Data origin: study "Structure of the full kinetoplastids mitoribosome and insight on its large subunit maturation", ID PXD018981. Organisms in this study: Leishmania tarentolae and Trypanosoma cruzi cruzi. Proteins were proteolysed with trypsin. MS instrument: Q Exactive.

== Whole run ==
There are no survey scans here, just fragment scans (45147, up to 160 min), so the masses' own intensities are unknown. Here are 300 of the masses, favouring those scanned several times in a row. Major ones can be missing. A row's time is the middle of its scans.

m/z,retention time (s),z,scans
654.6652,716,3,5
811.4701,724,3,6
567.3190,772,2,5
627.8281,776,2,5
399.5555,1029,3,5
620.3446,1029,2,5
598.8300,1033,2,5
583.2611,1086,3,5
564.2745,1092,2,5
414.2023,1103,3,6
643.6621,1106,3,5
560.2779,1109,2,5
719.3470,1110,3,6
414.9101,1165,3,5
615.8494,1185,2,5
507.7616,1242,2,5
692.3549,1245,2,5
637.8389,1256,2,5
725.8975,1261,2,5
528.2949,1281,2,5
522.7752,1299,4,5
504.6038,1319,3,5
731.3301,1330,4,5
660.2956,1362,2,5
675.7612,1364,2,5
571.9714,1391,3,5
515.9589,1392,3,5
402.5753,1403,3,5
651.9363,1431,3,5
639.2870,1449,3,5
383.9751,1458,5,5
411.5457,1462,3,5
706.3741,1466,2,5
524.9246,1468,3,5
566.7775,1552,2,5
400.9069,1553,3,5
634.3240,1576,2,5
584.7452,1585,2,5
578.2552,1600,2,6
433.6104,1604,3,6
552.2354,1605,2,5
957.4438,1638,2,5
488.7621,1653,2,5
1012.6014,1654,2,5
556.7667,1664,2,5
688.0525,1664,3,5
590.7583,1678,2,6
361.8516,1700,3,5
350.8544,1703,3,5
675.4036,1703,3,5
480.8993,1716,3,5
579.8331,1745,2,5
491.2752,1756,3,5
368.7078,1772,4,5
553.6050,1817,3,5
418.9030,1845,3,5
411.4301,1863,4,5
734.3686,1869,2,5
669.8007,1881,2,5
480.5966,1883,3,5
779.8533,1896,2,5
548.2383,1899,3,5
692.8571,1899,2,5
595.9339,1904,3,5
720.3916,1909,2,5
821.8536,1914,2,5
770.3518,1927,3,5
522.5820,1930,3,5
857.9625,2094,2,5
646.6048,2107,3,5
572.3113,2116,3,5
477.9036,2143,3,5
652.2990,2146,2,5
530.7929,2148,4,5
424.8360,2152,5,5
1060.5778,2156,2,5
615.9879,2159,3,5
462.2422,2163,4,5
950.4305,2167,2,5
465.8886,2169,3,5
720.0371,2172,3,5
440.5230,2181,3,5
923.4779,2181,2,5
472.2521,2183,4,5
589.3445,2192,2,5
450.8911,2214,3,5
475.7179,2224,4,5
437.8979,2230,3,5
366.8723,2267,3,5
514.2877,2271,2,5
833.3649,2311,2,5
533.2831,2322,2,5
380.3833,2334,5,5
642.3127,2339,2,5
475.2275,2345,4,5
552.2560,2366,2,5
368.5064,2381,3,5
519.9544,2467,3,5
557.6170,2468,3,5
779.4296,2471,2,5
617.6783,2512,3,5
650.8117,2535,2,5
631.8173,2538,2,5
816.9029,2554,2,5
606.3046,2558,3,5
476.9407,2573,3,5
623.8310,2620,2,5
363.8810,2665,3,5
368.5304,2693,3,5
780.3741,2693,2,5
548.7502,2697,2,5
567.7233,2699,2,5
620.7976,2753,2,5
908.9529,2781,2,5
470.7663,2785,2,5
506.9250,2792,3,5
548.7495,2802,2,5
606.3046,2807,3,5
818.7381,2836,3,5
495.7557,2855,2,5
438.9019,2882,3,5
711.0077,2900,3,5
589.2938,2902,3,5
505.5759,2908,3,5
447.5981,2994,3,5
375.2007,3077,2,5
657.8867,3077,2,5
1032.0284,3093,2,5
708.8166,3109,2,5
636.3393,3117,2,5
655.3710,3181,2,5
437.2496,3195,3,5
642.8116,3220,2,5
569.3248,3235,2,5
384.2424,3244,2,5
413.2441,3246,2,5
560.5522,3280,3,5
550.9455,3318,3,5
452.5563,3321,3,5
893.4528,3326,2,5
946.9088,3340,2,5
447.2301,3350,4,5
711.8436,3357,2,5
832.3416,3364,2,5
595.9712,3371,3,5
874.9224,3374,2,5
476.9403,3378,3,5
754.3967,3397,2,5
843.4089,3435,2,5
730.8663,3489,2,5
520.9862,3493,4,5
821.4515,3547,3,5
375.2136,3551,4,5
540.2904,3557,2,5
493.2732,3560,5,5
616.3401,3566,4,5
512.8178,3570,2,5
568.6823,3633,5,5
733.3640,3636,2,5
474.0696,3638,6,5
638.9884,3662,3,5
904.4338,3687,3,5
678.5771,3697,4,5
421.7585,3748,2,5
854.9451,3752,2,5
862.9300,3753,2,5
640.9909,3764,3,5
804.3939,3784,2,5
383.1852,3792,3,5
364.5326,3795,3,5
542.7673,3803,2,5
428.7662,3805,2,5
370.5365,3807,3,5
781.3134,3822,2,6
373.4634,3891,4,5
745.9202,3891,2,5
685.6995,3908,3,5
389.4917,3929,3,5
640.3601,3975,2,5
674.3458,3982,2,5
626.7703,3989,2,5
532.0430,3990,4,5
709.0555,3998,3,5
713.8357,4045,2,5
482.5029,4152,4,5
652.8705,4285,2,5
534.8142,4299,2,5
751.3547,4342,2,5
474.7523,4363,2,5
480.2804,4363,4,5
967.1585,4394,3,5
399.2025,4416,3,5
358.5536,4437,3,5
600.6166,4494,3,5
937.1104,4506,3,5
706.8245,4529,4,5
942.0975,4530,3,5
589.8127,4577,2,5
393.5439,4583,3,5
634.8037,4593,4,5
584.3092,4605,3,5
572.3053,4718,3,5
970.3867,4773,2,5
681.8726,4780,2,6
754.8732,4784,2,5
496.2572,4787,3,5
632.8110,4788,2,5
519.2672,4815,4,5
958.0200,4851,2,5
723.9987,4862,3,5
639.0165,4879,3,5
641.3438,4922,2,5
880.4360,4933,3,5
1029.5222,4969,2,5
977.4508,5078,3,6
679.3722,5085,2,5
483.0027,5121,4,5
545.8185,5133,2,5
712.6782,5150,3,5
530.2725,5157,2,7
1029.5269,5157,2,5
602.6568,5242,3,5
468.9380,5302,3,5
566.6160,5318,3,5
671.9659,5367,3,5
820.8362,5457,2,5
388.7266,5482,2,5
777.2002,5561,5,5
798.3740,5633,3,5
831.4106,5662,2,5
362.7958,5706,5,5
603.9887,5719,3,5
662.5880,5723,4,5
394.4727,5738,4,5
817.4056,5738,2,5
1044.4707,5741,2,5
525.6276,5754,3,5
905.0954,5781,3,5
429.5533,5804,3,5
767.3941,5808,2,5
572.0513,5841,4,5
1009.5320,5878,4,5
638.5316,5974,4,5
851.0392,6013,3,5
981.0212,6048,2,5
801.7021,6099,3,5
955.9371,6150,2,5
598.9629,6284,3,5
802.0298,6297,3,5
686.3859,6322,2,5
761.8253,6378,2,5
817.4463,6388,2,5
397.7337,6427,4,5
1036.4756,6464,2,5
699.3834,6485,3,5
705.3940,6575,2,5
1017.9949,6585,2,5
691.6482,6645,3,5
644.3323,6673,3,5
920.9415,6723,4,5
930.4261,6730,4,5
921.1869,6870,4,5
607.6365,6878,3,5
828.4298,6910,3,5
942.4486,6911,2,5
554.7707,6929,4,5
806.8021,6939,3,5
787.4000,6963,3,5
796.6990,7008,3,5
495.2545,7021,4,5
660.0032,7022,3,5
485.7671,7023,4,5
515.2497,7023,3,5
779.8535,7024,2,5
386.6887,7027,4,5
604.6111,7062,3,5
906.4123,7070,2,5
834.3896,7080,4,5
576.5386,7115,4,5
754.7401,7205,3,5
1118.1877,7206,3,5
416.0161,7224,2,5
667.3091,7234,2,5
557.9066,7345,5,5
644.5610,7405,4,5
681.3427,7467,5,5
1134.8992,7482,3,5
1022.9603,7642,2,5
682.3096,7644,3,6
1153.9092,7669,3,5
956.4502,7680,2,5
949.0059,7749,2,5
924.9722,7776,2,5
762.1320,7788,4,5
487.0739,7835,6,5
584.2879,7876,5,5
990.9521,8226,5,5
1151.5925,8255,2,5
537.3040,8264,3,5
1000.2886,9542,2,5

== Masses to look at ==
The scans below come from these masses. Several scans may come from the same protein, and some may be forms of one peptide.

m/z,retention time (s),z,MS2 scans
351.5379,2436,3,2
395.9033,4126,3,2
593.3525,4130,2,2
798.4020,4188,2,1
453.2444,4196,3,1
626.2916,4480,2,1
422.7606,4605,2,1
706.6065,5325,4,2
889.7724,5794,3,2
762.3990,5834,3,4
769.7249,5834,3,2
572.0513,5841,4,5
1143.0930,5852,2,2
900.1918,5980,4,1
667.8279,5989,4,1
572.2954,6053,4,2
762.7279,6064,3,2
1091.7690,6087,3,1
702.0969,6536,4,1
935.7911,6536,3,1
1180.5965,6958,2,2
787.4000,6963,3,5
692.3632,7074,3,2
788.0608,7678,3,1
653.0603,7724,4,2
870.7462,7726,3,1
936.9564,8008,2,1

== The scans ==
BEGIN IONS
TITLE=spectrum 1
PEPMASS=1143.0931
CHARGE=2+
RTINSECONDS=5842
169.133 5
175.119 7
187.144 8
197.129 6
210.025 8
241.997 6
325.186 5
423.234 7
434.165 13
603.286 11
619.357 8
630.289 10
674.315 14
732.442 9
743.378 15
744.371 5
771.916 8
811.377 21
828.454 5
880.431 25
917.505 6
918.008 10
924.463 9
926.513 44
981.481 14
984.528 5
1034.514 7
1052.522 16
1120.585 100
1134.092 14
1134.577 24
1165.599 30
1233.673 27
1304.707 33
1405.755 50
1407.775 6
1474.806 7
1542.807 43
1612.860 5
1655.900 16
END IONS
Best match: FGNDPVLHTALPVIHAGQNER
Conf.: high
Protein: Uncharacterized protein (C3747_22g74, A0A2V2XCZ8, Trypanosoma cruzi)
Marked peaks: {"internal PV-CO": 169.133, "y1": 175.119, "internal PV": 197.129, "internal LHTA": 423.234, "b4": 434.165, "y5": 603.286, "internal PVLHTA": 619.357, "b6": 630.289, "y6": 674.315, "b7": 743.378, "y14^2": 771.916, "y7": 811.377, "y15^2": 828.454, "b8": 880.431, "y17-H2O^2": 917.505, "y17-NH3^2": 918.008, "y8": 924.463, "y17^2": 926.513, "b9": 981.481, "b10-H2O": 1034.514, "b10": 1052.522, "y10": 1120.585, "precursor-H2O^2": 1134.092, "precursor-NH3^2": 1134.577, "b11": 1165.599, "y11": 1233.673, "y12": 1304.707, "y13": 1405.755, "b14": 1474.806, "y14": 1542.807, "y15": 1655.900}

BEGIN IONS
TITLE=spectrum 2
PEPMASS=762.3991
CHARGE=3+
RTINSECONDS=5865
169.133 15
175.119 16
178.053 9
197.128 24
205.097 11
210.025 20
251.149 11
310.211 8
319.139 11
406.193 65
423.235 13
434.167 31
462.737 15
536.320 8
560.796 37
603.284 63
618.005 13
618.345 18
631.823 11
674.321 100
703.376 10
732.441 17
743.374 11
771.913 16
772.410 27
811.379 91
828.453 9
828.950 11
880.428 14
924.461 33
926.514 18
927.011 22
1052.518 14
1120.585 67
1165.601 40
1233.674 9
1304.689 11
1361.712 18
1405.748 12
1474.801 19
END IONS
Same neutral mass as scan 1, at another charge and at about the same time. Recurring here: that scan's y8, y10, y11, y12, y13, y14^2, y15^2 and y17^2.
Best match: FGNDPVLHTALPVIHAGQNER
Conf.: high
Protein: Uncharacterized protein (C3747_22g74, A0A2V2XCZ8, Trypanosoma cruzi)
Marked peaks: {"internal PV-CO": 169.133, "y1": 175.119, "internal PV": 197.128, "b2": 205.097, "internal LH": 251.149, "internal PVL": 310.211, "b3": 319.139, "y7^2": 406.193, "internal LHTA": 423.235, "b4": 434.167, "y8^2": 462.737, "y10^2": 560.796, "y5": 603.284, "b12^2": 631.823, "y6": 674.321, "y13^2": 703.376, "b7": 743.374, "y14^2": 771.913, "y14^2 isotope": 772.410, "y7": 811.379, "y15^2": 828.453, "y15^2 isotope": 828.950, "b8": 880.428, "y8": 924.461, "y17^2": 926.514, "y17^2 isotope": 927.011, "b10": 1052.518, "y10": 1120.585, "b11": 1165.601, "y11": 1233.674, "y12": 1304.689, "b13": 1361.712, "y13": 1405.748, "b14": 1474.801}

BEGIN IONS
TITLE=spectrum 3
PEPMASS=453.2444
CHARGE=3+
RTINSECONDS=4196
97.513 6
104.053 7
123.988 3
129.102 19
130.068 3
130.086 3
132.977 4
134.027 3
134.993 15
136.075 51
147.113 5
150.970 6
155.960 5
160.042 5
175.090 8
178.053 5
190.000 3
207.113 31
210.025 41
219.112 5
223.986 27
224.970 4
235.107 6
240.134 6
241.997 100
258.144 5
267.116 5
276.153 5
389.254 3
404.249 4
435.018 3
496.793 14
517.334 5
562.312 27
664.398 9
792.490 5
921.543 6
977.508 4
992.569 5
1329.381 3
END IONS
Best match: AYMAEKFLKEK
Conf.: high
Protein: Uncharacterized protein (C3747_22g74, A0A2V2XCZ8, Trypanosoma cruzi)
Marked peaks: {"imm. M": 104.053, "y1-H2O": 129.102, "y2-NH3^2": 130.068, "y1-NH3": 130.086, "imm. Y": 136.075, "y1": 147.113, "a2": 207.113, "b2": 235.107, "y2-H2O": 258.144, "y2": 276.153, "internal KFL": 389.254, "y3": 404.249, "y8^2": 496.793, "y4": 517.334, "y9^2": 562.312, "y5": 664.398, "y6": 792.490, "y7": 921.543, "y8": 992.569}

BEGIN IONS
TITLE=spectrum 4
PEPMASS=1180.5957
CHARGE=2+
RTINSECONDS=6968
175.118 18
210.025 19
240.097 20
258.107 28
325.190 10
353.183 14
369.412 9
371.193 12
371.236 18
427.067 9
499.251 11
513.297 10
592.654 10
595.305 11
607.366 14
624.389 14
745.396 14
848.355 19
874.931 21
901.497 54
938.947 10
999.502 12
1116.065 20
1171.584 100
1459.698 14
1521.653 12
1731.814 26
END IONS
Best match: EQILGAPITC(+57.02)NFDYNPRPVR
Conf.: fairly high
Protein: Uncharacterized protein (C3747_64g725c, A0A2V2WK72, Trypanosoma cruzi)
Marked peaks: {"y1": 175.118, "b2-H2O": 240.097, "b2": 258.107, "b3-H2O": 353.183, "b3": 371.193, "y3": 371.236, "b6-NH3": 595.305, "y5-NH3": 607.366, "y5": 624.389, "y14^2": 874.931, "y7": 901.497, "y16^2": 938.947, "y8-NH3": 999.502, "y19^2": 1116.065, "precursor-H2O^2": 1171.584, "b13": 1459.698, "y14-NH3": 1731.814}

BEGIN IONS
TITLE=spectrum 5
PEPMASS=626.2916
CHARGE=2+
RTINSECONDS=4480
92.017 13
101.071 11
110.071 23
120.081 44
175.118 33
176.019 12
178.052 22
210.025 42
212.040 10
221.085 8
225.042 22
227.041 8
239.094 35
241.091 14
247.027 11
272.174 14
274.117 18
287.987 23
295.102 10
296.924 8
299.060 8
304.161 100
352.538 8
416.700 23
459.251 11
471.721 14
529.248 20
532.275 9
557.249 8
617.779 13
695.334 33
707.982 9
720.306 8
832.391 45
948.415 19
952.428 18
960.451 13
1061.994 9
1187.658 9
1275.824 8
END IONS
Best match: GSFQHYLDER
Conf.: high
Protein: Uncharacterized protein (C3747_64g725c, A0A2V2WK72, Trypanosoma cruzi)
Marked peaks: {"imm. Q": 101.071, "imm. H": 110.071, "imm. F": 120.081, "y1": 175.118, "b3-H2O": 274.117, "y2": 304.161, "y6^2": 416.700, "y7-H2O^2": 471.721, "a5": 529.248, "y4": 532.275, "b5": 557.249, "precursor-NH3^2": 617.779, "y5": 695.334, "b6": 720.306, "y6": 832.391, "b8": 948.415, "y7": 960.451}

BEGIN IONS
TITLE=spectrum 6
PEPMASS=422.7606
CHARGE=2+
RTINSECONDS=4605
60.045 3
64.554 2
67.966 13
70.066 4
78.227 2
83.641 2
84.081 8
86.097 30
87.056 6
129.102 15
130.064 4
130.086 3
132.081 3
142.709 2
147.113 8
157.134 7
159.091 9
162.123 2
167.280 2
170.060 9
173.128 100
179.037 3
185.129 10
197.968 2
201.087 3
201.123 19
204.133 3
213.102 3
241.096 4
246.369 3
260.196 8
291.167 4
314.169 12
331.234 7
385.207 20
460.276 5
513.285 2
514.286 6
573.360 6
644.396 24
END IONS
Best match: SLALEAIK
Conf.: high
Protein: Uncharacterized protein (C3747_64g725c, A0A2V2WK72, Trypanosoma cruzi)
Marked peaks: {"a1": 60.045, "imm. K-NH3": 84.081, "imm. L/I": 86.097, "y1-H2O": 129.102, "y1-NH3": 130.086, "y1": 147.113, "internal LA-CO": 157.134, "a2": 173.128, "internal LA": 185.129, "internal EA": 201.087, "b2": 201.123, "y2": 260.196, "internal ALE": 314.169, "y3": 331.234, "internal ALEA": 385.207, "y4": 460.276, "b5": 514.286, "y5": 573.360, "y6": 644.396}

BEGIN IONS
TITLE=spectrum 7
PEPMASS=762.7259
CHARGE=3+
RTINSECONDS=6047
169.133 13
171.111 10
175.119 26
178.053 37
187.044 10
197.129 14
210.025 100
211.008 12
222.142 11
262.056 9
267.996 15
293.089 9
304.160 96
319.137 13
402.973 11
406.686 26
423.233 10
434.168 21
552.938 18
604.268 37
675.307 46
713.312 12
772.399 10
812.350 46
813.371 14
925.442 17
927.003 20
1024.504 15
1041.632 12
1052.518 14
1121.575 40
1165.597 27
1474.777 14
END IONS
Relative to scan 2, this peptide measures about 0.98 Da heavier. The peaks in common include scan 2's b3, b4, b10, b11, b14 and y1. Moved by the same mass, divided by the ion's charge: that scan's y5 to 604.268, y6 to 675.307, y7 to 812.350, y7^2 to 406.686, y8 to 925.442.
Best match: FGNDPVLHTALPVIHAGQN(+0.98)ER
Conf.: high
Protein: Uncharacterized protein (C3747_22g74, A0A2V2XCZ8, Trypanosoma cruzi)
Marked peaks: {"internal PV-CO": 169.133, "y1": 175.119, "internal PV": 197.129, "y2": 304.160, "b3": 319.137, "y7^2": 406.686, "internal LHTA": 423.233, "b4": 434.168, "y5": 604.268, "y6": 675.307, "y14^2": 772.399, "y7": 812.350, "y8": 925.442, "y17^2": 927.003, "y9": 1024.504, "b10": 1052.518, "y10": 1121.575, "b11": 1165.597, "b14": 1474.777}

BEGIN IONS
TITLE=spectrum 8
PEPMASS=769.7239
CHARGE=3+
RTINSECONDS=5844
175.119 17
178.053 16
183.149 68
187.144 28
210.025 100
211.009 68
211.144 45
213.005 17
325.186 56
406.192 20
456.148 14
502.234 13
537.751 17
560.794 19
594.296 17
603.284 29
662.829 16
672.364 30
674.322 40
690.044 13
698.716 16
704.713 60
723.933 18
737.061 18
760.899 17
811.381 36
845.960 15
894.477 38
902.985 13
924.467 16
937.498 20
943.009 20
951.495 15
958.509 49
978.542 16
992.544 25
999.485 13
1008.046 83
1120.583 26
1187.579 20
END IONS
Best match: FGNDPVLHTALPVIHAGQNER + a sodium ion in place of a proton (+21.982 Da) (site open)
Conf.: low
Protein: Uncharacterized protein (C3747_22g74, A0A2V2XCZ8, Trypanosoma cruzi), if the peptide is right
Marked peaks: {"y1": 175.119, "y7^2": 406.192, "b4": 456.148, "b9^2": 502.234, "b10^2": 537.751, "y10^2": 560.794, "b11^2": 594.296, "y5": 603.284, "y6": 674.322, "y7": 811.381, "y8": 924.467, "y10": 1120.583, "b11": 1187.579}

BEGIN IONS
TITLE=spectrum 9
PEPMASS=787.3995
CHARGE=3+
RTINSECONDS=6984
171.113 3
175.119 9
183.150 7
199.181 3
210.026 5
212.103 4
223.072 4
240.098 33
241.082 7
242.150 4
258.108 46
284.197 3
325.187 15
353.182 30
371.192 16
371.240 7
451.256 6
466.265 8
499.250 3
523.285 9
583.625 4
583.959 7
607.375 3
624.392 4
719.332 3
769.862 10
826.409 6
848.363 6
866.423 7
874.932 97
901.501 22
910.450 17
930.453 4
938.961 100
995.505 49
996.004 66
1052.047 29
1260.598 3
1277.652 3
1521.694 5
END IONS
Same neutral mass as scan 4, at another charge and at about the same time. Recurring here: scan 4's b2, b3, y1, y3, y5, y7, y14^2 and y16^2.
Best match: EQILGAPITC(+57.02)NFDYNPRPVR
Conf.: high
Protein: Uncharacterized protein (C3747_64g725c, A0A2V2WK72, Trypanosoma cruzi)
Marked peaks: {"internal LG": 171.113, "y1": 175.119, "internal NP": 212.103, "b2-H2O": 240.098, "b2-NH3": 241.082, "internal QI": 242.150, "b2": 258.108, "internal ILG": 284.197, "b3-H2O": 353.182, "b3": 371.192, "y3": 371.240, "y7^2": 451.256, "b4-H2O": 466.265, "b5-H2O": 523.285, "y5": 624.392, "y11^2": 719.332, "y12^2": 769.862, "y13^2": 826.409, "y14-NH3^2": 866.423, "y14^2": 874.932, "y7": 901.501, "y15^2": 910.450, "y16-NH3^2": 930.453, "y16^2": 938.961, "y17^2": 995.505, "y17^2 isotope": 996.004, "y18^2": 1052.047, "y10": 1277.652, "y12-NH3": 1521.694}

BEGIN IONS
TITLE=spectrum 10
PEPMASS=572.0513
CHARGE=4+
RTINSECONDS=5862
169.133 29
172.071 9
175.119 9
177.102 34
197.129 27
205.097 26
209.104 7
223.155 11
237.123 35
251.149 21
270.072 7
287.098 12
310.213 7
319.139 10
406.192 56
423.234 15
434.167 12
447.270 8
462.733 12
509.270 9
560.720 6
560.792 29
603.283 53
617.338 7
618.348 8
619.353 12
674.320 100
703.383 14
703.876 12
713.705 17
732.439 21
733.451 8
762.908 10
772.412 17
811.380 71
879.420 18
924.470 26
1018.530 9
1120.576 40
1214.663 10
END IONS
The same neutral mass as scan 2, at another charge and at about the same time. The peaks in common include scan 2's y6, y7, y7^2, y8, y8^2, y10, y10^2 and y13^2.
Best match: FGNDPVLHTALPVIHAGQNER
Conf.: high
Protein: Uncharacterized protein (C3747_22g74, A0A2V2XCZ8, Trypanosoma cruzi)
Marked peaks: {"internal PV-CO": 169.133, "internal GN": 172.071, "y1": 175.119, "a2": 177.102, "internal PV": 197.129, "b2": 205.097, "internal HA": 209.104, "internal LH-CO": 223.155, "internal LH": 251.149, "internal GND": 287.098, "internal PVL": 310.213, "b3": 319.139, "y7^2": 406.192, "internal LHTA": 423.234, "b4": 434.167, "internal PVLH": 447.270, "y8^2": 462.733, "y10^2": 560.792, "y5": 603.283, "y11^2": 617.338, "internal PVLHTA": 619.353, "y6": 674.320, "y13^2": 703.383, "y14-H2O^2": 762.908, "y7": 811.380, "y8": 924.470, "y10": 1120.576}

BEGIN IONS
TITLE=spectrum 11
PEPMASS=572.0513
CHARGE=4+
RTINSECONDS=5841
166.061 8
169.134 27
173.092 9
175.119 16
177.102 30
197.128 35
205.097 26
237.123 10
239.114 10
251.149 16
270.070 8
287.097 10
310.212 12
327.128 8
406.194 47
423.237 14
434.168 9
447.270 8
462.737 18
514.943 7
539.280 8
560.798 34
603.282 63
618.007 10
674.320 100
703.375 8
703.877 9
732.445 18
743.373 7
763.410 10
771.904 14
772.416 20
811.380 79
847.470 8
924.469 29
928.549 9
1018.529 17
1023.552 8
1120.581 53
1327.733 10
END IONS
The same precursor as scan 10 and at about the same time. Recurring here: that scan's y6, y7, y7^2, y8, y8^2, y10, y10^2 and y13^2.
Best match: FGNDPVLHTALPVIHAGQNER
Conf.: high
Protein: Uncharacterized protein (C3747_22g74, A0A2V2XCZ8, Trypanosoma cruzi)
Marked peaks: {"internal PV-CO": 169.134, "internal TA": 173.092, "y1": 175.119, "a2": 177.102, "internal PV": 197.128, "b2": 205.097, "internal HT": 239.114, "internal LH": 251.149, "internal GND": 287.097, "internal PVL": 310.212, "internal NDP": 327.128, "y7^2": 406.194, "internal LHTA": 423.237, "b4": 434.168, "internal PVLH": 447.270, "y8^2": 462.737, "y14^3": 514.943, "y10^2": 560.798, "y5": 603.282, "y17^3": 618.007, "y6": 674.320, "y13^2": 703.375, "y13^2 isotope": 703.877, "b7": 743.373, "y14-NH3^2": 763.410, "y14^2": 771.904, "y7": 811.380, "y8": 924.469, "y10": 1120.581}

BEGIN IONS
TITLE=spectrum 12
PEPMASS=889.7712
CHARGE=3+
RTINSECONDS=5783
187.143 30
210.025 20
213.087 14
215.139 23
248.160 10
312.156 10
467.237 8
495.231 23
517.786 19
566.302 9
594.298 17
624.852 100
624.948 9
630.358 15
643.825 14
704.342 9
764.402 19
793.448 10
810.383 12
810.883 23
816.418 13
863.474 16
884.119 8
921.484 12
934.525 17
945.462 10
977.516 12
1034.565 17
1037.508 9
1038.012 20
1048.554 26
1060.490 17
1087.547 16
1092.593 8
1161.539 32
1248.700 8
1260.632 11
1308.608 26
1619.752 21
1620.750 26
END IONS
Best match: TAANHVGLVNAPDVFTDEADRPETK
Conf.: high
Protein: Uncharacterized protein (C3747_22g74, A0A2V2XCZ8, Trypanosoma cruzi)
Marked peaks: {"internal PD": 213.087, "y2": 248.160, "internal PDV": 312.156, "a5": 467.237, "b5": 495.231, "a6": 566.302, "b6": 594.298, "y5": 630.358, "y12^2": 704.342, "b8": 764.402, "y14^2": 810.383, "y7": 816.418, "b9": 863.474, "y8": 945.462, "b10": 977.516, "y19^2": 1037.508, "y19^2 isotope": 1038.012, "b11": 1048.554, "y9": 1060.490, "y10": 1161.539, "b13": 1260.632, "y11": 1308.608, "y14": 1619.752, "y14 isotope": 1620.750}

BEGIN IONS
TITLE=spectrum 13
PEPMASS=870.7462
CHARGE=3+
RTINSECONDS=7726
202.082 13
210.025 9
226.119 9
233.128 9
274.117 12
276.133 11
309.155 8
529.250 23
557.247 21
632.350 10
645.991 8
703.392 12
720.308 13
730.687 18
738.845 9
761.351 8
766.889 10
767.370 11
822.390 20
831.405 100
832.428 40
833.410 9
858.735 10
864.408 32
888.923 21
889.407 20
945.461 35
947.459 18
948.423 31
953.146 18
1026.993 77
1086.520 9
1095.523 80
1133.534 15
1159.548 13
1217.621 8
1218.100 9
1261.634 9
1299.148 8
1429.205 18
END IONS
Best match: GSFQHYLDERDKWDEAWLTGR via the M+1 peak
Conf.: high
Protein: Uncharacterized protein (C3747_64g725c, A0A2V2WK72, Trypanosoma cruzi)
Marked peaks: {"b3-H2O": 274.117, "internal FQ": 276.133, "a5": 529.250, "b5": 557.247, "y5": 632.350, "y6": 703.392, "b6": 720.308, "b12^2": 738.845, "y12^2": 766.889, "y13-H2O^2": 822.390, "y13^2": 831.405, "y7": 832.428, "b7": 833.410, "precursor-H2O^3": 864.408, "y14^2": 888.923, "b14^2": 889.407, "y15^2": 945.461, "y8": 947.459, "b8": 948.423, "y16^2": 1026.993, "y17-H2O^2": 1086.520, "y17^2": 1095.523, "y9": 1133.534, "y18^2": 1159.548, "y10": 1261.634}

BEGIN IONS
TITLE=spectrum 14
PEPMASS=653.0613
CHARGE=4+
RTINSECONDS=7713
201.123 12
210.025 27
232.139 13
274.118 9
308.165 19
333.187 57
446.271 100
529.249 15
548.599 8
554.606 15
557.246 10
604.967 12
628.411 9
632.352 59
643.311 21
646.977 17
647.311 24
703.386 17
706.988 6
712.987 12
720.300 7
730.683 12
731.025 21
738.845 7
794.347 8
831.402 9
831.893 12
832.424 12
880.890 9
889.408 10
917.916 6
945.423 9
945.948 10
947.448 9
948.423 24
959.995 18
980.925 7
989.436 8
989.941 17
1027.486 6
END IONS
Against scan 5, this peptide measures about 1357.65 Da heavier. Recurring here: that scan's b5, b6 and b8.
Best match: GSFQHYLDERDKWDEAWLTGR
Conf.: high
Protein: Uncharacterized protein (C3747_64g725c, A0A2V2WK72, Trypanosoma cruzi)
Marked peaks: {"y2": 232.139, "b3-H2O": 274.118, "y5-NH3^2": 308.165, "y3": 333.187, "y4": 446.271, "a5": 529.249, "y13^3": 554.606, "b5": 557.246, "y5": 632.352, "y6": 703.386, "b6": 720.300, "y17^3": 730.683, "b12^2": 738.845, "y13^2": 831.402, "b13^2": 831.893, "y7": 832.424, "b14-NH3^2": 880.890, "b14^2": 889.408, "y8": 947.448, "b8": 948.423, "b16-NH3^2": 980.925, "b16^2": 989.436, "b16^2 isotope": 989.941}

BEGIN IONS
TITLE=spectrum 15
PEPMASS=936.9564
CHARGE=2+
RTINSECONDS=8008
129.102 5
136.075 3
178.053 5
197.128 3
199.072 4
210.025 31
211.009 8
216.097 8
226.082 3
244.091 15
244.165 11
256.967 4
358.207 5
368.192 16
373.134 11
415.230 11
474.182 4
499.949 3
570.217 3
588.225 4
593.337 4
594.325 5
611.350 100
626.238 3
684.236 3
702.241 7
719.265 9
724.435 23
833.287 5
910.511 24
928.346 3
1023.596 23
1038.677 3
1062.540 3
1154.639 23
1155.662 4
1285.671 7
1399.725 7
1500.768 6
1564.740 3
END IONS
Best match: NEETNMMLWIPVGNPK
Conf.: high
Protein: Uncharacterized protein (C3747_64g725c, A0A2V2WK72, Trypanosoma cruzi)
Marked peaks: {"y1-H2O": 129.102, "internal PV": 197.128, "a2": 216.097, "b2-H2O": 226.082, "b2": 244.091, "y2": 244.165, "y3": 358.207, "internal PVGN": 368.192, "b3": 373.134, "y4": 415.230, "b4": 474.182, "b5-H2O": 570.217, "b5": 588.225, "y6-NH3": 594.325, "y6": 611.350, "b6-NH3": 702.241, "b6": 719.265, "y7": 724.435, "b7-NH3": 833.287, "y8": 910.511, "y9": 1023.596, "y10": 1154.639, "y11": 1285.671, "y12": 1399.725, "y13": 1500.768}

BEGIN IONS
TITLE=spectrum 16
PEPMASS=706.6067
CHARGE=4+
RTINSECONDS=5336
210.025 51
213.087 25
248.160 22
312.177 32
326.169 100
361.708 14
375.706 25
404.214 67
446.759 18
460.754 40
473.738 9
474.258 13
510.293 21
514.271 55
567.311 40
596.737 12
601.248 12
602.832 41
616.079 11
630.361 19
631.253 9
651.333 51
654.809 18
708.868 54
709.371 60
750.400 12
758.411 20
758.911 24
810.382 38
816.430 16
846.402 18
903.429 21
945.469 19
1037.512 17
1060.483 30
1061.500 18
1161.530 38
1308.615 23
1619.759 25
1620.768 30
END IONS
Compared with scan 12, this peptide measures about 156.11 Da heavier. Shared peaks include scan 12's y7, y8, y9, y10, y11, y14, y14^2 and y19^2. Shifted by that mass: that scan's b5 to 651.333 (b6 here), b6 to 750.400 (b7 here).
Best match: RTAANHVGLVNAPDVFTDEADRPETK
Conf.: high
Protein: Uncharacterized protein (C3747_22g74, A0A2V2XCZ8, Trypanosoma cruzi)
Marked peaks: {"internal PD": 213.087, "y2": 248.160, "b6^2": 326.169, "b7^2": 375.706, "b8^2": 404.214, "b9^2": 460.754, "y4": 474.258, "b10^2": 510.293, "b5": 514.271, "b11^2": 567.311, "b12^2": 602.832, "y5": 630.361, "b6": 651.333, "y11^2": 654.809, "b14^2": 708.868, "b14^2 isotope": 709.371, "b7": 750.400, "b15^2": 758.411, "b15^2 isotope": 758.911, "y14^2": 810.382, "y7": 816.430, "y8": 945.469, "y19^2": 1037.512, "y9": 1060.483, "y10": 1161.530, "y11": 1308.615, "y14": 1619.759, "y14 isotope": 1620.768}

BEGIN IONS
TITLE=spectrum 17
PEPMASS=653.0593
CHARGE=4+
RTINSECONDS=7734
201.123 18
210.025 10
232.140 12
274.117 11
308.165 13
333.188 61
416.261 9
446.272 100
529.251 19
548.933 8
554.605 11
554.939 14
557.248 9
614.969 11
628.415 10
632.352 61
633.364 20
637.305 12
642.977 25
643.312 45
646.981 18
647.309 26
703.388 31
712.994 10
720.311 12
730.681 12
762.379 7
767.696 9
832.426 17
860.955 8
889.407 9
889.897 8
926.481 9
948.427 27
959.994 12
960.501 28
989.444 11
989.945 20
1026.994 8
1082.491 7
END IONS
Same precursor as scan 14 and at about the same time. The peaks in common include scan 14's y2, y3, y4, y5, y6, y7, y13^3 and y17^3.
Best match: GSFQHYLDERDKWDEAWLTGR
Conf.: high
Protein: Uncharacterized protein (C3747_64g725c, A0A2V2WK72, Trypanosoma cruzi)
Marked peaks: {"y2": 232.140, "b3-H2O": 274.117, "y5-NH3^2": 308.165, "y3": 333.188, "y4": 446.272, "a5": 529.251, "y13^3": 554.605, "y13^3 isotope": 554.939, "b5": 557.248, "y5": 632.352, "y6": 703.388, "b6": 720.311, "y17^3": 730.681, "y7": 832.426, "b14^2": 889.407, "b8": 948.427, "b16^2": 989.444, "b16^2 isotope": 989.945, "y16^2": 1026.994, "b17^2": 1082.491}

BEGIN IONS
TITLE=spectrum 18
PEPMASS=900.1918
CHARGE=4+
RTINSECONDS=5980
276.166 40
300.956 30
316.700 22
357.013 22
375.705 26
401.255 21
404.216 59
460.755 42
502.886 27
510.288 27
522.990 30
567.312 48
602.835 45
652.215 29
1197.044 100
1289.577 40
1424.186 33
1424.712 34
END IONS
Best match: RTAANHVGLVNAPDVFTDEADRPETKWSQDTR via the M+1 peak
Conf.: low
Protein: Uncharacterized protein (C3747_22g74, A0A2V2XCZ8, Trypanosoma cruzi), if the peptide is right
Marked peaks: {"y2": 276.166, "b7^2": 375.705, "b8^2": 404.216, "b9^2": 460.755, "b10^2": 510.288, "b11^2": 567.312, "b12^2": 602.835, "y20^2": 1197.044, "y22^2": 1289.577, "y25^2": 1424.186}

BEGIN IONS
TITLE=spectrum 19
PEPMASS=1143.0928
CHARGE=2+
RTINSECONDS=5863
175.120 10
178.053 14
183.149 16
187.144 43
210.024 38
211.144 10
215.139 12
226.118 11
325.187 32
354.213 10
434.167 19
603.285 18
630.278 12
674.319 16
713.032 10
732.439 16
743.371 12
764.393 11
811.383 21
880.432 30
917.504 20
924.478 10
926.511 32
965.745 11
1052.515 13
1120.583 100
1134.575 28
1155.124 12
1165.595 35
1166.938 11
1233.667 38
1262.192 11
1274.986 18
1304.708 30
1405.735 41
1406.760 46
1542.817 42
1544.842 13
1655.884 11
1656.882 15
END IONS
The same precursor as scan 1 and at about the same time. Shared peaks include that scan's y7, y10, y11, y12, y13, y14, y15 and y17^2.
Best match: FGNDPVLHTALPVIHAGQNER
Conf.: high
Protein: Uncharacterized protein (C3747_22g74, A0A2V2XCZ8, Trypanosoma cruzi)
Marked peaks: {"y1": 175.120, "internal LP-CO": 183.149, "internal LP": 211.144, "b4": 434.167, "y5": 603.285, "b6": 630.278, "y6": 674.319, "b7": 743.371, "y7": 811.383, "b8": 880.432, "y17-H2O^2": 917.504, "y17^2": 926.511, "b10": 1052.515, "y10": 1120.583, "precursor-NH3^2": 1134.575, "b11": 1165.595, "y11": 1233.667, "y12": 1304.708, "y13": 1405.735, "y14": 1542.817, "y15": 1655.884, "y15 isotope": 1656.882}

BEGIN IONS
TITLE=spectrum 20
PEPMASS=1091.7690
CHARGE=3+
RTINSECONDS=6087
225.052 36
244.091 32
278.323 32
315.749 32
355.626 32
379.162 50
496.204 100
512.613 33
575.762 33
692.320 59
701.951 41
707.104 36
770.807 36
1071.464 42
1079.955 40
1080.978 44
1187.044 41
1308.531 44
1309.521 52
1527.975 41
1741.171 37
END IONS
Best match: none found

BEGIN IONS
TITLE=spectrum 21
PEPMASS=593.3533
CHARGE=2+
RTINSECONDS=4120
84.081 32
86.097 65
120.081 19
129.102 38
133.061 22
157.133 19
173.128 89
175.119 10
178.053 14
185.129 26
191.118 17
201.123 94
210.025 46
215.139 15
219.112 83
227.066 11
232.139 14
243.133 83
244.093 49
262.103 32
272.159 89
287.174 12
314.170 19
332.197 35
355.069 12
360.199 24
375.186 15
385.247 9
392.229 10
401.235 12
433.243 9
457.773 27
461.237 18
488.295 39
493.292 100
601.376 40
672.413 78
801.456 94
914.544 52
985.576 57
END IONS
Relative to scan 6, this peptide measures about 341.19 Da heavier. The peaks in common include scan 6's b2. Moved by the same mass: that scan's y1 to 488.295 (y4 here), y2 to 601.376 (y5 here), y3 to 672.413 (y6 here), y4 to 801.456 (y7 here), y5 to 914.544 (y8 here).
Best match: SLALEAIKQGR
Conf.: high
Protein: Uncharacterized protein (C3747_64g725c, A0A2V2WK72, Trypanosoma cruzi)
Marked peaks: {"imm. K-NH3": 84.081, "imm. L/I": 86.097, "internal LA-CO": 157.133, "a2": 173.128, "y1": 175.119, "internal LA": 185.129, "b2": 201.123, "internal LE-CO": 215.139, "y2": 232.139, "internal LE": 243.133, "b3": 272.159, "internal ALE": 314.170, "y3": 360.199, "b4": 385.247, "y7-H2O^2": 392.229, "y7^2": 401.235, "y8^2": 457.773, "y4": 488.295, "y9^2": 493.292, "y5": 601.376, "y6": 672.413, "y7": 801.456, "y8": 914.544, "y9": 985.576}

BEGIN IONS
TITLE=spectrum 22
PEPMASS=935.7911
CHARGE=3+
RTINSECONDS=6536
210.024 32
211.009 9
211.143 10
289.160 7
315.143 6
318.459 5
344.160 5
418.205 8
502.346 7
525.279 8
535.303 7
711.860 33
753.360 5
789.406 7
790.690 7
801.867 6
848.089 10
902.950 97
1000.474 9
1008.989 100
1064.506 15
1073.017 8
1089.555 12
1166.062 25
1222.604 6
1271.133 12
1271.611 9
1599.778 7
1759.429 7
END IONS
Best match: YTPIWQPDPAVDHVAPLRESDENR
Conf.: fairly high
Protein: Uncharacterized protein (C3747_22g74, A0A2V2XCZ8, Trypanosoma cruzi)
Marked peaks: {"internal PI": 211.143, "y2": 289.160, "internal WQ": 315.143, "b3-H2O": 344.160, "y3": 418.205, "internal PIWQ": 525.279, "y12^2": 711.860, "y16^2": 902.950, "y8-H2O": 1000.474, "y18^2": 1008.989, "y19-NH3^2": 1064.506, "y19^2": 1073.017, "y20^2": 1166.062, "y21^2": 1222.604, "y22^2": 1271.133}

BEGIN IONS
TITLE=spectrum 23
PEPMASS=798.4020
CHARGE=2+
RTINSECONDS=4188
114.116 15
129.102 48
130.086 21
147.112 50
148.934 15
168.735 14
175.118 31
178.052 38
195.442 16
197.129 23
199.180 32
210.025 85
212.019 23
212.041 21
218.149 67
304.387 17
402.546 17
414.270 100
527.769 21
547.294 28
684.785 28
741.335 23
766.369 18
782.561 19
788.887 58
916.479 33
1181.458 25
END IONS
Best match: no peptide assigned

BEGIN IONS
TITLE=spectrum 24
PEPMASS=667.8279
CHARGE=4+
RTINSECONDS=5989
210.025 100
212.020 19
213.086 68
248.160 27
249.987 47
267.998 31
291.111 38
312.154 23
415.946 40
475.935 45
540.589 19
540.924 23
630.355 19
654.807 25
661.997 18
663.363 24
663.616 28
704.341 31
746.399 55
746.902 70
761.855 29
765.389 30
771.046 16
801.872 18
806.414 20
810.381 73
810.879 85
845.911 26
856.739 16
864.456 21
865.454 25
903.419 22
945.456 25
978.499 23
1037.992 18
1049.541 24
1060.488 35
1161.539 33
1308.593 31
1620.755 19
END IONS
Compared with scan 12, this peptide measures about 0.99 Da heavier. The peaks in common include that scan's y2, y5, y8, y9, y10, y12^2 and y14^2. Moved by the same mass: scan 12's b8 to 765.389, b9 to 864.456, b10 to 978.499, b11 to 1049.541.
Best match: TAAN(+0.98)HVGLVNAPDVFTDEADRPETK
Conf.: medium
Alternative assignments: TAANHVGLVN(+0.98)APDVFTDEADRPETK, very low
These differ only in where the modification sits.
Protein: Uncharacterized protein (C3747_22g74, A0A2V2XCZ8, Trypanosoma cruzi)
Marked peaks (top candidate): {"y2": 248.160, "internal PDV": 312.154, "y14^3": 540.589, "y14^3 isotope": 540.924, "y5": 630.355, "y11^2": 654.807, "y12^2": 704.341, "y13^2": 761.855, "b8": 765.389, "y14-NH3^2": 801.872, "y14^2": 810.381, "y14^2 isotope": 810.879, "b9": 864.456, "y8": 945.456, "b10": 978.499, "b11": 1049.541, "y9": 1060.488, "y10": 1161.539}

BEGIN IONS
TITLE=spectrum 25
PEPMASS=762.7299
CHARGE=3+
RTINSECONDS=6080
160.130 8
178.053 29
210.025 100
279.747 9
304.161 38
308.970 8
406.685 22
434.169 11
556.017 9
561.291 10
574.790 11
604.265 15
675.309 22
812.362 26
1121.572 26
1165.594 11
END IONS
The same precursor as scan 7. Recurring here: scan 7's b4, b11, y2, y5, y6, y7, y7^2 and y10.
Best match: FGNDPVLHTALPVIHAGQN(+0.98)ER
Conf.: fairly high
Protein: Uncharacterized protein (C3747_22g74, A0A2V2XCZ8, Trypanosoma cruzi)
Marked peaks: {"y2": 304.161, "y7^2": 406.685, "b4": 434.169, "y10^2": 561.291, "b11-NH3^2": 574.790, "y5": 604.265, "y6": 675.309, "y7": 812.362, "y10": 1121.572, "b11": 1165.594}

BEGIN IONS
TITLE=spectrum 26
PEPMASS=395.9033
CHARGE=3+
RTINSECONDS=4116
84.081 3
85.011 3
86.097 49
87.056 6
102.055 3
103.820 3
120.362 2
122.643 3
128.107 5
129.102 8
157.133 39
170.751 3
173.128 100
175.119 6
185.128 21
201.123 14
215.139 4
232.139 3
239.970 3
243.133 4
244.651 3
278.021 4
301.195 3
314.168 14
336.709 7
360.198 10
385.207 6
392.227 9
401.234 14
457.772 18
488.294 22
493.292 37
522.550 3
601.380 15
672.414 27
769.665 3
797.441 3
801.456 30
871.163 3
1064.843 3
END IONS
Same neutral mass as scan 21, at another charge and at about the same time. The peaks in common include that scan's y3, y4, y5, y6, y7, y7^2, y8^2 and y9^2.
Best match: SLALEAIKQGR
Conf.: high
Protein: Uncharacterized protein (C3747_64g725c, A0A2V2WK72, Trypanosoma cruzi)
Marked peaks: {"imm. K-NH3": 84.081, "imm. L/I": 86.097, "imm. E": 102.055, "internal LA-CO": 157.133, "a2": 173.128, "y1": 175.119, "internal LA": 185.128, "b2": 201.123, "internal LE-CO": 215.139, "y2": 232.139, "internal LE": 243.133, "y4^2": 244.651, "y5^2": 301.195, "internal ALE": 314.168, "y6^2": 336.709, "y3": 360.198, "internal ALEA": 385.207, "y7-H2O^2": 392.227, "y7^2": 401.234, "y8^2": 457.772, "y4": 488.294, "y9^2": 493.292, "y5": 601.380, "y6": 672.414, "y7": 801.456}

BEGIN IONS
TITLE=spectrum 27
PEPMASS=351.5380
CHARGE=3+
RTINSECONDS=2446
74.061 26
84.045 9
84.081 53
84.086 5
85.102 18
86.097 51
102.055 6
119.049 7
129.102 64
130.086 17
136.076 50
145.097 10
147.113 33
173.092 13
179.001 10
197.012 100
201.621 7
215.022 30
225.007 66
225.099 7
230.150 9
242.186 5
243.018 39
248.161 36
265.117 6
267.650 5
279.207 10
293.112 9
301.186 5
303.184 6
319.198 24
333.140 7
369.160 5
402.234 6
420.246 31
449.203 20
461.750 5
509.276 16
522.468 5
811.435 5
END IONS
Best match: LKYEVTATK
Conf.: high
Protein: Uncharacterized protein (C3747_64g725c, A0A2V2WK72, Trypanosoma cruzi)
Marked peaks: {"y1^2": 74.061, "imm. E-H2O": 84.045, "imm. K-NH3": 84.081, "imm. L/I": 86.097, "imm. E": 102.055, "y1-H2O": 129.102, "y1-NH3": 130.086, "imm. Y": 136.076, "y1": 147.113, "y4-H2O^2": 201.621, "y2-H2O": 230.150, "b2": 242.186, "y2": 248.161, "b4^2": 267.650, "y3-H2O": 301.186, "y3": 319.198, "y4-H2O": 402.234, "y4": 420.246, "y8-NH3^2": 461.750}

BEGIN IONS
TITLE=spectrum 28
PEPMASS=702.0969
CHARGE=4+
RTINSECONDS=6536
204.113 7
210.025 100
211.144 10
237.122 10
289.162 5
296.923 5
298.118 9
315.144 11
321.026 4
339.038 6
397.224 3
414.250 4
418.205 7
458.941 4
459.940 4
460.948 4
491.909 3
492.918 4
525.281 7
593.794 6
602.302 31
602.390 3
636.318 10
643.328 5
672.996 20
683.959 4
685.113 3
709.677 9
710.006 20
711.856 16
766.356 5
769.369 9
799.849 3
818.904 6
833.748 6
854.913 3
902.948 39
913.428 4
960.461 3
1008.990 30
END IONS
Same neutral mass as scan 22, at another charge and at about the same time. Shared peaks include that scan's y2, y3, y12^2, y16^2 and y18^2.
Best match: YTPIWQPDPAVDHVAPLRESDENR
Conf.: fairly high
Protein: Uncharacterized protein (C3747_22g74, A0A2V2XCZ8, Trypanosoma cruzi)
Marked peaks: {"internal PI": 211.144, "a2": 237.122, "y2": 289.162, "internal WQ": 315.144, "internal PIW": 397.224, "y3": 418.205, "internal PIWQ": 525.281, "y10^2": 593.794, "y16^3": 602.302, "y11^2": 643.328, "y18^3": 672.996, "y12^2": 711.856, "y13^2": 769.369, "y14^2": 818.904, "y16^2": 902.948, "y17^2": 960.461, "y18^2": 1008.990}

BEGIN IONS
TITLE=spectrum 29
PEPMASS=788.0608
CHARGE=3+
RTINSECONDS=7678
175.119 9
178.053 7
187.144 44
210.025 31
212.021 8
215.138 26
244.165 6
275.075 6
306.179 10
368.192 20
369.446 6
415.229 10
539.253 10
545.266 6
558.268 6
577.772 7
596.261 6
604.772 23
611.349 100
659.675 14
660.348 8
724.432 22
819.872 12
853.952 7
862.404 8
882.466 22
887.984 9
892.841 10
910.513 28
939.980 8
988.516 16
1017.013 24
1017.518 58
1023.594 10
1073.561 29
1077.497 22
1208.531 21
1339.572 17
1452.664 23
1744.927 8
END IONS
Compared with scan 15, the neutral mass is about 489.26 Da heavier. Recurring here: that scan's y2, y4, y6, y7, y8 and y9. Moved by the same mass: that scan's b3 to 862.404 (b7 here), b5 to 1077.497 (b9 here), b6 to 1208.531 (b10 here).
Best match: VYARNEETNMMLWIPVGNPK
Conf.: fairly high
Protein: Uncharacterized protein (C3747_64g725c, A0A2V2WK72, Trypanosoma cruzi)
Marked peaks: {"y2": 244.165, "y6^2": 306.179, "internal PVGN": 368.192, "y4": 415.229, "b9^2": 539.253, "b10-NH3^2": 596.261, "b10^2": 604.772, "y6": 611.349, "y7": 724.432, "b13^2": 819.872, "b7": 862.404, "y8": 910.513, "y9": 1023.594, "b9": 1077.497, "b10": 1208.531, "b11": 1339.572, "b12": 1452.664}

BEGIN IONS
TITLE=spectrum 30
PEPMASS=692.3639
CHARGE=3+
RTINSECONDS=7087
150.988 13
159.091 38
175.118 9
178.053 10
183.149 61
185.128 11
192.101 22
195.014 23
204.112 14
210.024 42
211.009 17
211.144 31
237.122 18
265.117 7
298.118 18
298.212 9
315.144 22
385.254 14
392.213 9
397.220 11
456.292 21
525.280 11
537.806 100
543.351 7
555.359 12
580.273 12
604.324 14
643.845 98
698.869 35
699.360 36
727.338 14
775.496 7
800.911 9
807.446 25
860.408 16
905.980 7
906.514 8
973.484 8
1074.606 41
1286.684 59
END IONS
Against scan 22, this peptide measures about 730.28 Da lighter. Shifted by that mass, divided by the ion's charge: that scan's y16^2 to 537.806 (y10^2 here), y18^2 to 643.845 (y12^2 here), y20^2 to 800.911 (y14^2 here), y22^2 to 905.980 (y16^2 here).
Best match: YTPIWQPDPAVDHVAPLR
Conf.: high
Protein: Uncharacterized protein (C3747_22g74, A0A2V2XCZ8, Trypanosoma cruzi)
Marked peaks: {"imm. W": 159.091, "y1": 175.118, "internal PI-CO": 183.149, "internal PI": 211.144, "a2": 237.122, "b2": 265.117, "internal WQ": 315.144, "y3": 385.254, "internal PIW": 397.220, "y4": 456.292, "internal PIWQ": 525.280, "y10^2": 537.806, "y5": 555.359, "y16^3": 604.324, "y12^2": 643.845, "y13-H2O^2": 698.869, "y13-NH3^2": 699.360, "y14^2": 800.911, "y7": 807.446, "y16^2": 905.980, "y8": 906.514, "y10": 1074.606, "y12": 1286.684}

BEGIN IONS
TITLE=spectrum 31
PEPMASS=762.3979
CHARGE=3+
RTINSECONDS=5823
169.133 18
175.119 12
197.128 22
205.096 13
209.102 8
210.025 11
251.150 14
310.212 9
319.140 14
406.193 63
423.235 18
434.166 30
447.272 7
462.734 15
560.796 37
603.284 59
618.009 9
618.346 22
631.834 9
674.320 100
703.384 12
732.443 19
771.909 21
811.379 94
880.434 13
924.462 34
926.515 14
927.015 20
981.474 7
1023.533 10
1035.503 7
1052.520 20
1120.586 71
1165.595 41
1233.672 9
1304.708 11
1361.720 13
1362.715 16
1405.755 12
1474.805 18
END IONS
Same neutral mass as scan 1, at another charge and at about the same time. Shared peaks include that scan's y7, y8, y10, y11, y12, y13, y14^2 and y17^2.
Best match: FGNDPVLHTALPVIHAGQNER
Conf.: high
Protein: Uncharacterized protein (C3747_22g74, A0A2V2XCZ8, Trypanosoma cruzi)
Marked peaks: {"internal PV-CO": 169.133, "y1": 175.119, "internal PV": 197.128, "b2": 205.096, "internal HA": 209.102, "internal LH": 251.150, "internal PVL": 310.212, "b3": 319.140, "y7^2": 406.193, "internal LHTA": 423.235, "b4": 434.166, "internal PVLH": 447.272, "y8^2": 462.734, "y10^2": 560.796, "y5": 603.284, "b12^2": 631.834, "y6": 674.320, "y13^2": 703.384, "y14^2": 771.909, "y7": 811.379, "b8": 880.434, "y8": 924.462, "y17^2": 926.515, "y17^2 isotope": 927.015, "b9": 981.474, "y9": 1023.533, "b10": 1052.520, "y10": 1120.586, "b11": 1165.595, "y11": 1233.672, "y12": 1304.708, "b13": 1361.720, "b13 isotope": 1362.715, "y13": 1405.755, "b14": 1474.805}

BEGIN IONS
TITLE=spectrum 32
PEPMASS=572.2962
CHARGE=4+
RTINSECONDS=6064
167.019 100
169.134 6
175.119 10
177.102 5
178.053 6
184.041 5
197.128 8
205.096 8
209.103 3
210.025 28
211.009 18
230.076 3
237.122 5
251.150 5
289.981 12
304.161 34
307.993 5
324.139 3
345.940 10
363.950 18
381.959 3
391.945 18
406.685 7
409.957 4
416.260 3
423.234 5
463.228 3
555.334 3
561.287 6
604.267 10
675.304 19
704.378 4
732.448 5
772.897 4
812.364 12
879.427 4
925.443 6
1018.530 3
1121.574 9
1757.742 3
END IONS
Same neutral mass as scan 7, in a different charge state and at about the same time. Shared peaks include that scan's y1, y2, y5, y6, y7, y7^2, y8 and y10.
Best match: FGNDPVLHTALPVIHAGQN(+0.98)ER
Conf.: fairly high
Protein: Uncharacterized protein (C3747_22g74, A0A2V2XCZ8, Trypanosoma cruzi)
Marked peaks: {"y1": 175.119, "a2": 177.102, "b2": 205.096, "y2": 304.161, "y7^2": 406.685, "internal LHTA": 423.234, "y8^2": 463.228, "y10^2": 561.287, "y5": 604.267, "y6": 675.304, "y7": 812.364, "y8": 925.443, "y10": 1121.574}

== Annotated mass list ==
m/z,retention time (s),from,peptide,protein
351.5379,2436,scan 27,LKYEVTATK,Uncharacterized protein (A0A2V2WK72)
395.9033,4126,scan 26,SLALEAIKQGR,Uncharacterized protein (A0A2V2WK72)
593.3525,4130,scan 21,SLALEAIKQGR,Uncharacterized protein (A0A2V2WK72)
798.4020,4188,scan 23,not assigned,-
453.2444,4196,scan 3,AYMAEKFLKEK,Uncharacterized protein (A0A2V2XCZ8)
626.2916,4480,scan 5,GSFQHYLDER,Uncharacterized protein (A0A2V2WK72)
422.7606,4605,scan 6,SLALEAIK,Uncharacterized protein (A0A2V2WK72)
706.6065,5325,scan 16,RTAANHVGLVNAPDVFTDEADRPETK,Uncharacterized protein (A0A2V2XCZ8)
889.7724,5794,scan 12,TAANHVGLVNAPDVFTDEADRPETK,Uncharacterized protein (A0A2V2XCZ8)
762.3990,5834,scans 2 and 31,FGNDPVLHTALPVIHAGQNER,Uncharacterized protein (A0A2V2XCZ8)
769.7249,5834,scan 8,FGNDPVLHTALPVIHAGQNER + a sodium ion in place of a proton (+21.982 Da) (site open) (only a guess),"Uncharacterized protein (A0A2V2XCZ8), if the peptide is right"
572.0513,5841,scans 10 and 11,FGNDPVLHTALPVIHAGQNER,Uncharacterized protein (A0A2V2XCZ8)
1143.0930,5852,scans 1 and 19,FGNDPVLHTALPVIHAGQNER,Uncharacterized protein (A0A2V2XCZ8)
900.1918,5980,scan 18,RTAANHVGLVNAPDVFTDEADRPETKWSQDTR via the M+1 peak (uncertain),"Uncharacterized protein (A0A2V2XCZ8), if the peptide is right"
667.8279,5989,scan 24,TAAN(+0.98)HVGLVNAPDVFTDEADRPETK (site uncertain),Uncharacterized protein (A0A2V2XCZ8)
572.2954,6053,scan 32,FGNDPVLHTALPVIHAGQN(+0.98)ER,Uncharacterized protein (A0A2V2XCZ8)
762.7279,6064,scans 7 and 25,FGNDPVLHTALPVIHAGQN(+0.98)ER,Uncharacterized protein (A0A2V2XCZ8)
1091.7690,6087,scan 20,not assigned,-
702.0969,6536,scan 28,YTPIWQPDPAVDHVAPLRESDENR,Uncharacterized protein (A0A2V2XCZ8)
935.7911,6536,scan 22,YTPIWQPDPAVDHVAPLRESDENR,Uncharacterized protein (A0A2V2XCZ8)
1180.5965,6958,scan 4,EQILGAPITC(+57.02)NFDYNPRPVR,Uncharacterized protein (A0A2V2WK72)
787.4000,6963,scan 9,EQILGAPITC(+57.02)NFDYNPRPVR,Uncharacterized protein (A0A2V2WK72)
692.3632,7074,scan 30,YTPIWQPDPAVDHVAPLR,Uncharacterized protein (A0A2V2XCZ8)
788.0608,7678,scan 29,VYARNEETNMMLWIPVGNPK,Uncharacterized protein (A0A2V2WK72)
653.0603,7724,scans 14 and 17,GSFQHYLDERDKWDEAWLTGR,Uncharacterized protein (A0A2V2WK72)
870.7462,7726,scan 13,GSFQHYLDERDKWDEAWLTGR via the M+1 peak,Uncharacterized protein (A0A2V2WK72)
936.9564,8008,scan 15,NEETNMMLWIPVGNPK,Uncharacterized protein (A0A2V2WK72)

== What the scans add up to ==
- Scans 1, 2, 3, 7, 10, 11, 12, 16, 19, 22, 24, 25, 28, 30, 31 and 32: 6 peptides of Uncharacterized protein (C3747_22g74, A0A2V2XCZ8, Trypanosoma cruzi). These scans cover residues 26-49, 71-91, 158-183 and 194-204 of its 1152 residues. Scans 8 and 18 may belong here too.
- Scans 4, 5, 6, 9, 13, 14, 15, 17, 21, 26, 27 and 29: 8 peptides of Uncharacterized protein (C3747_64g725c, A0A2V2WK72, Trypanosoma cruzi). These scans cover residues 32-42, 51-70 and 91-140 of its 144 residues.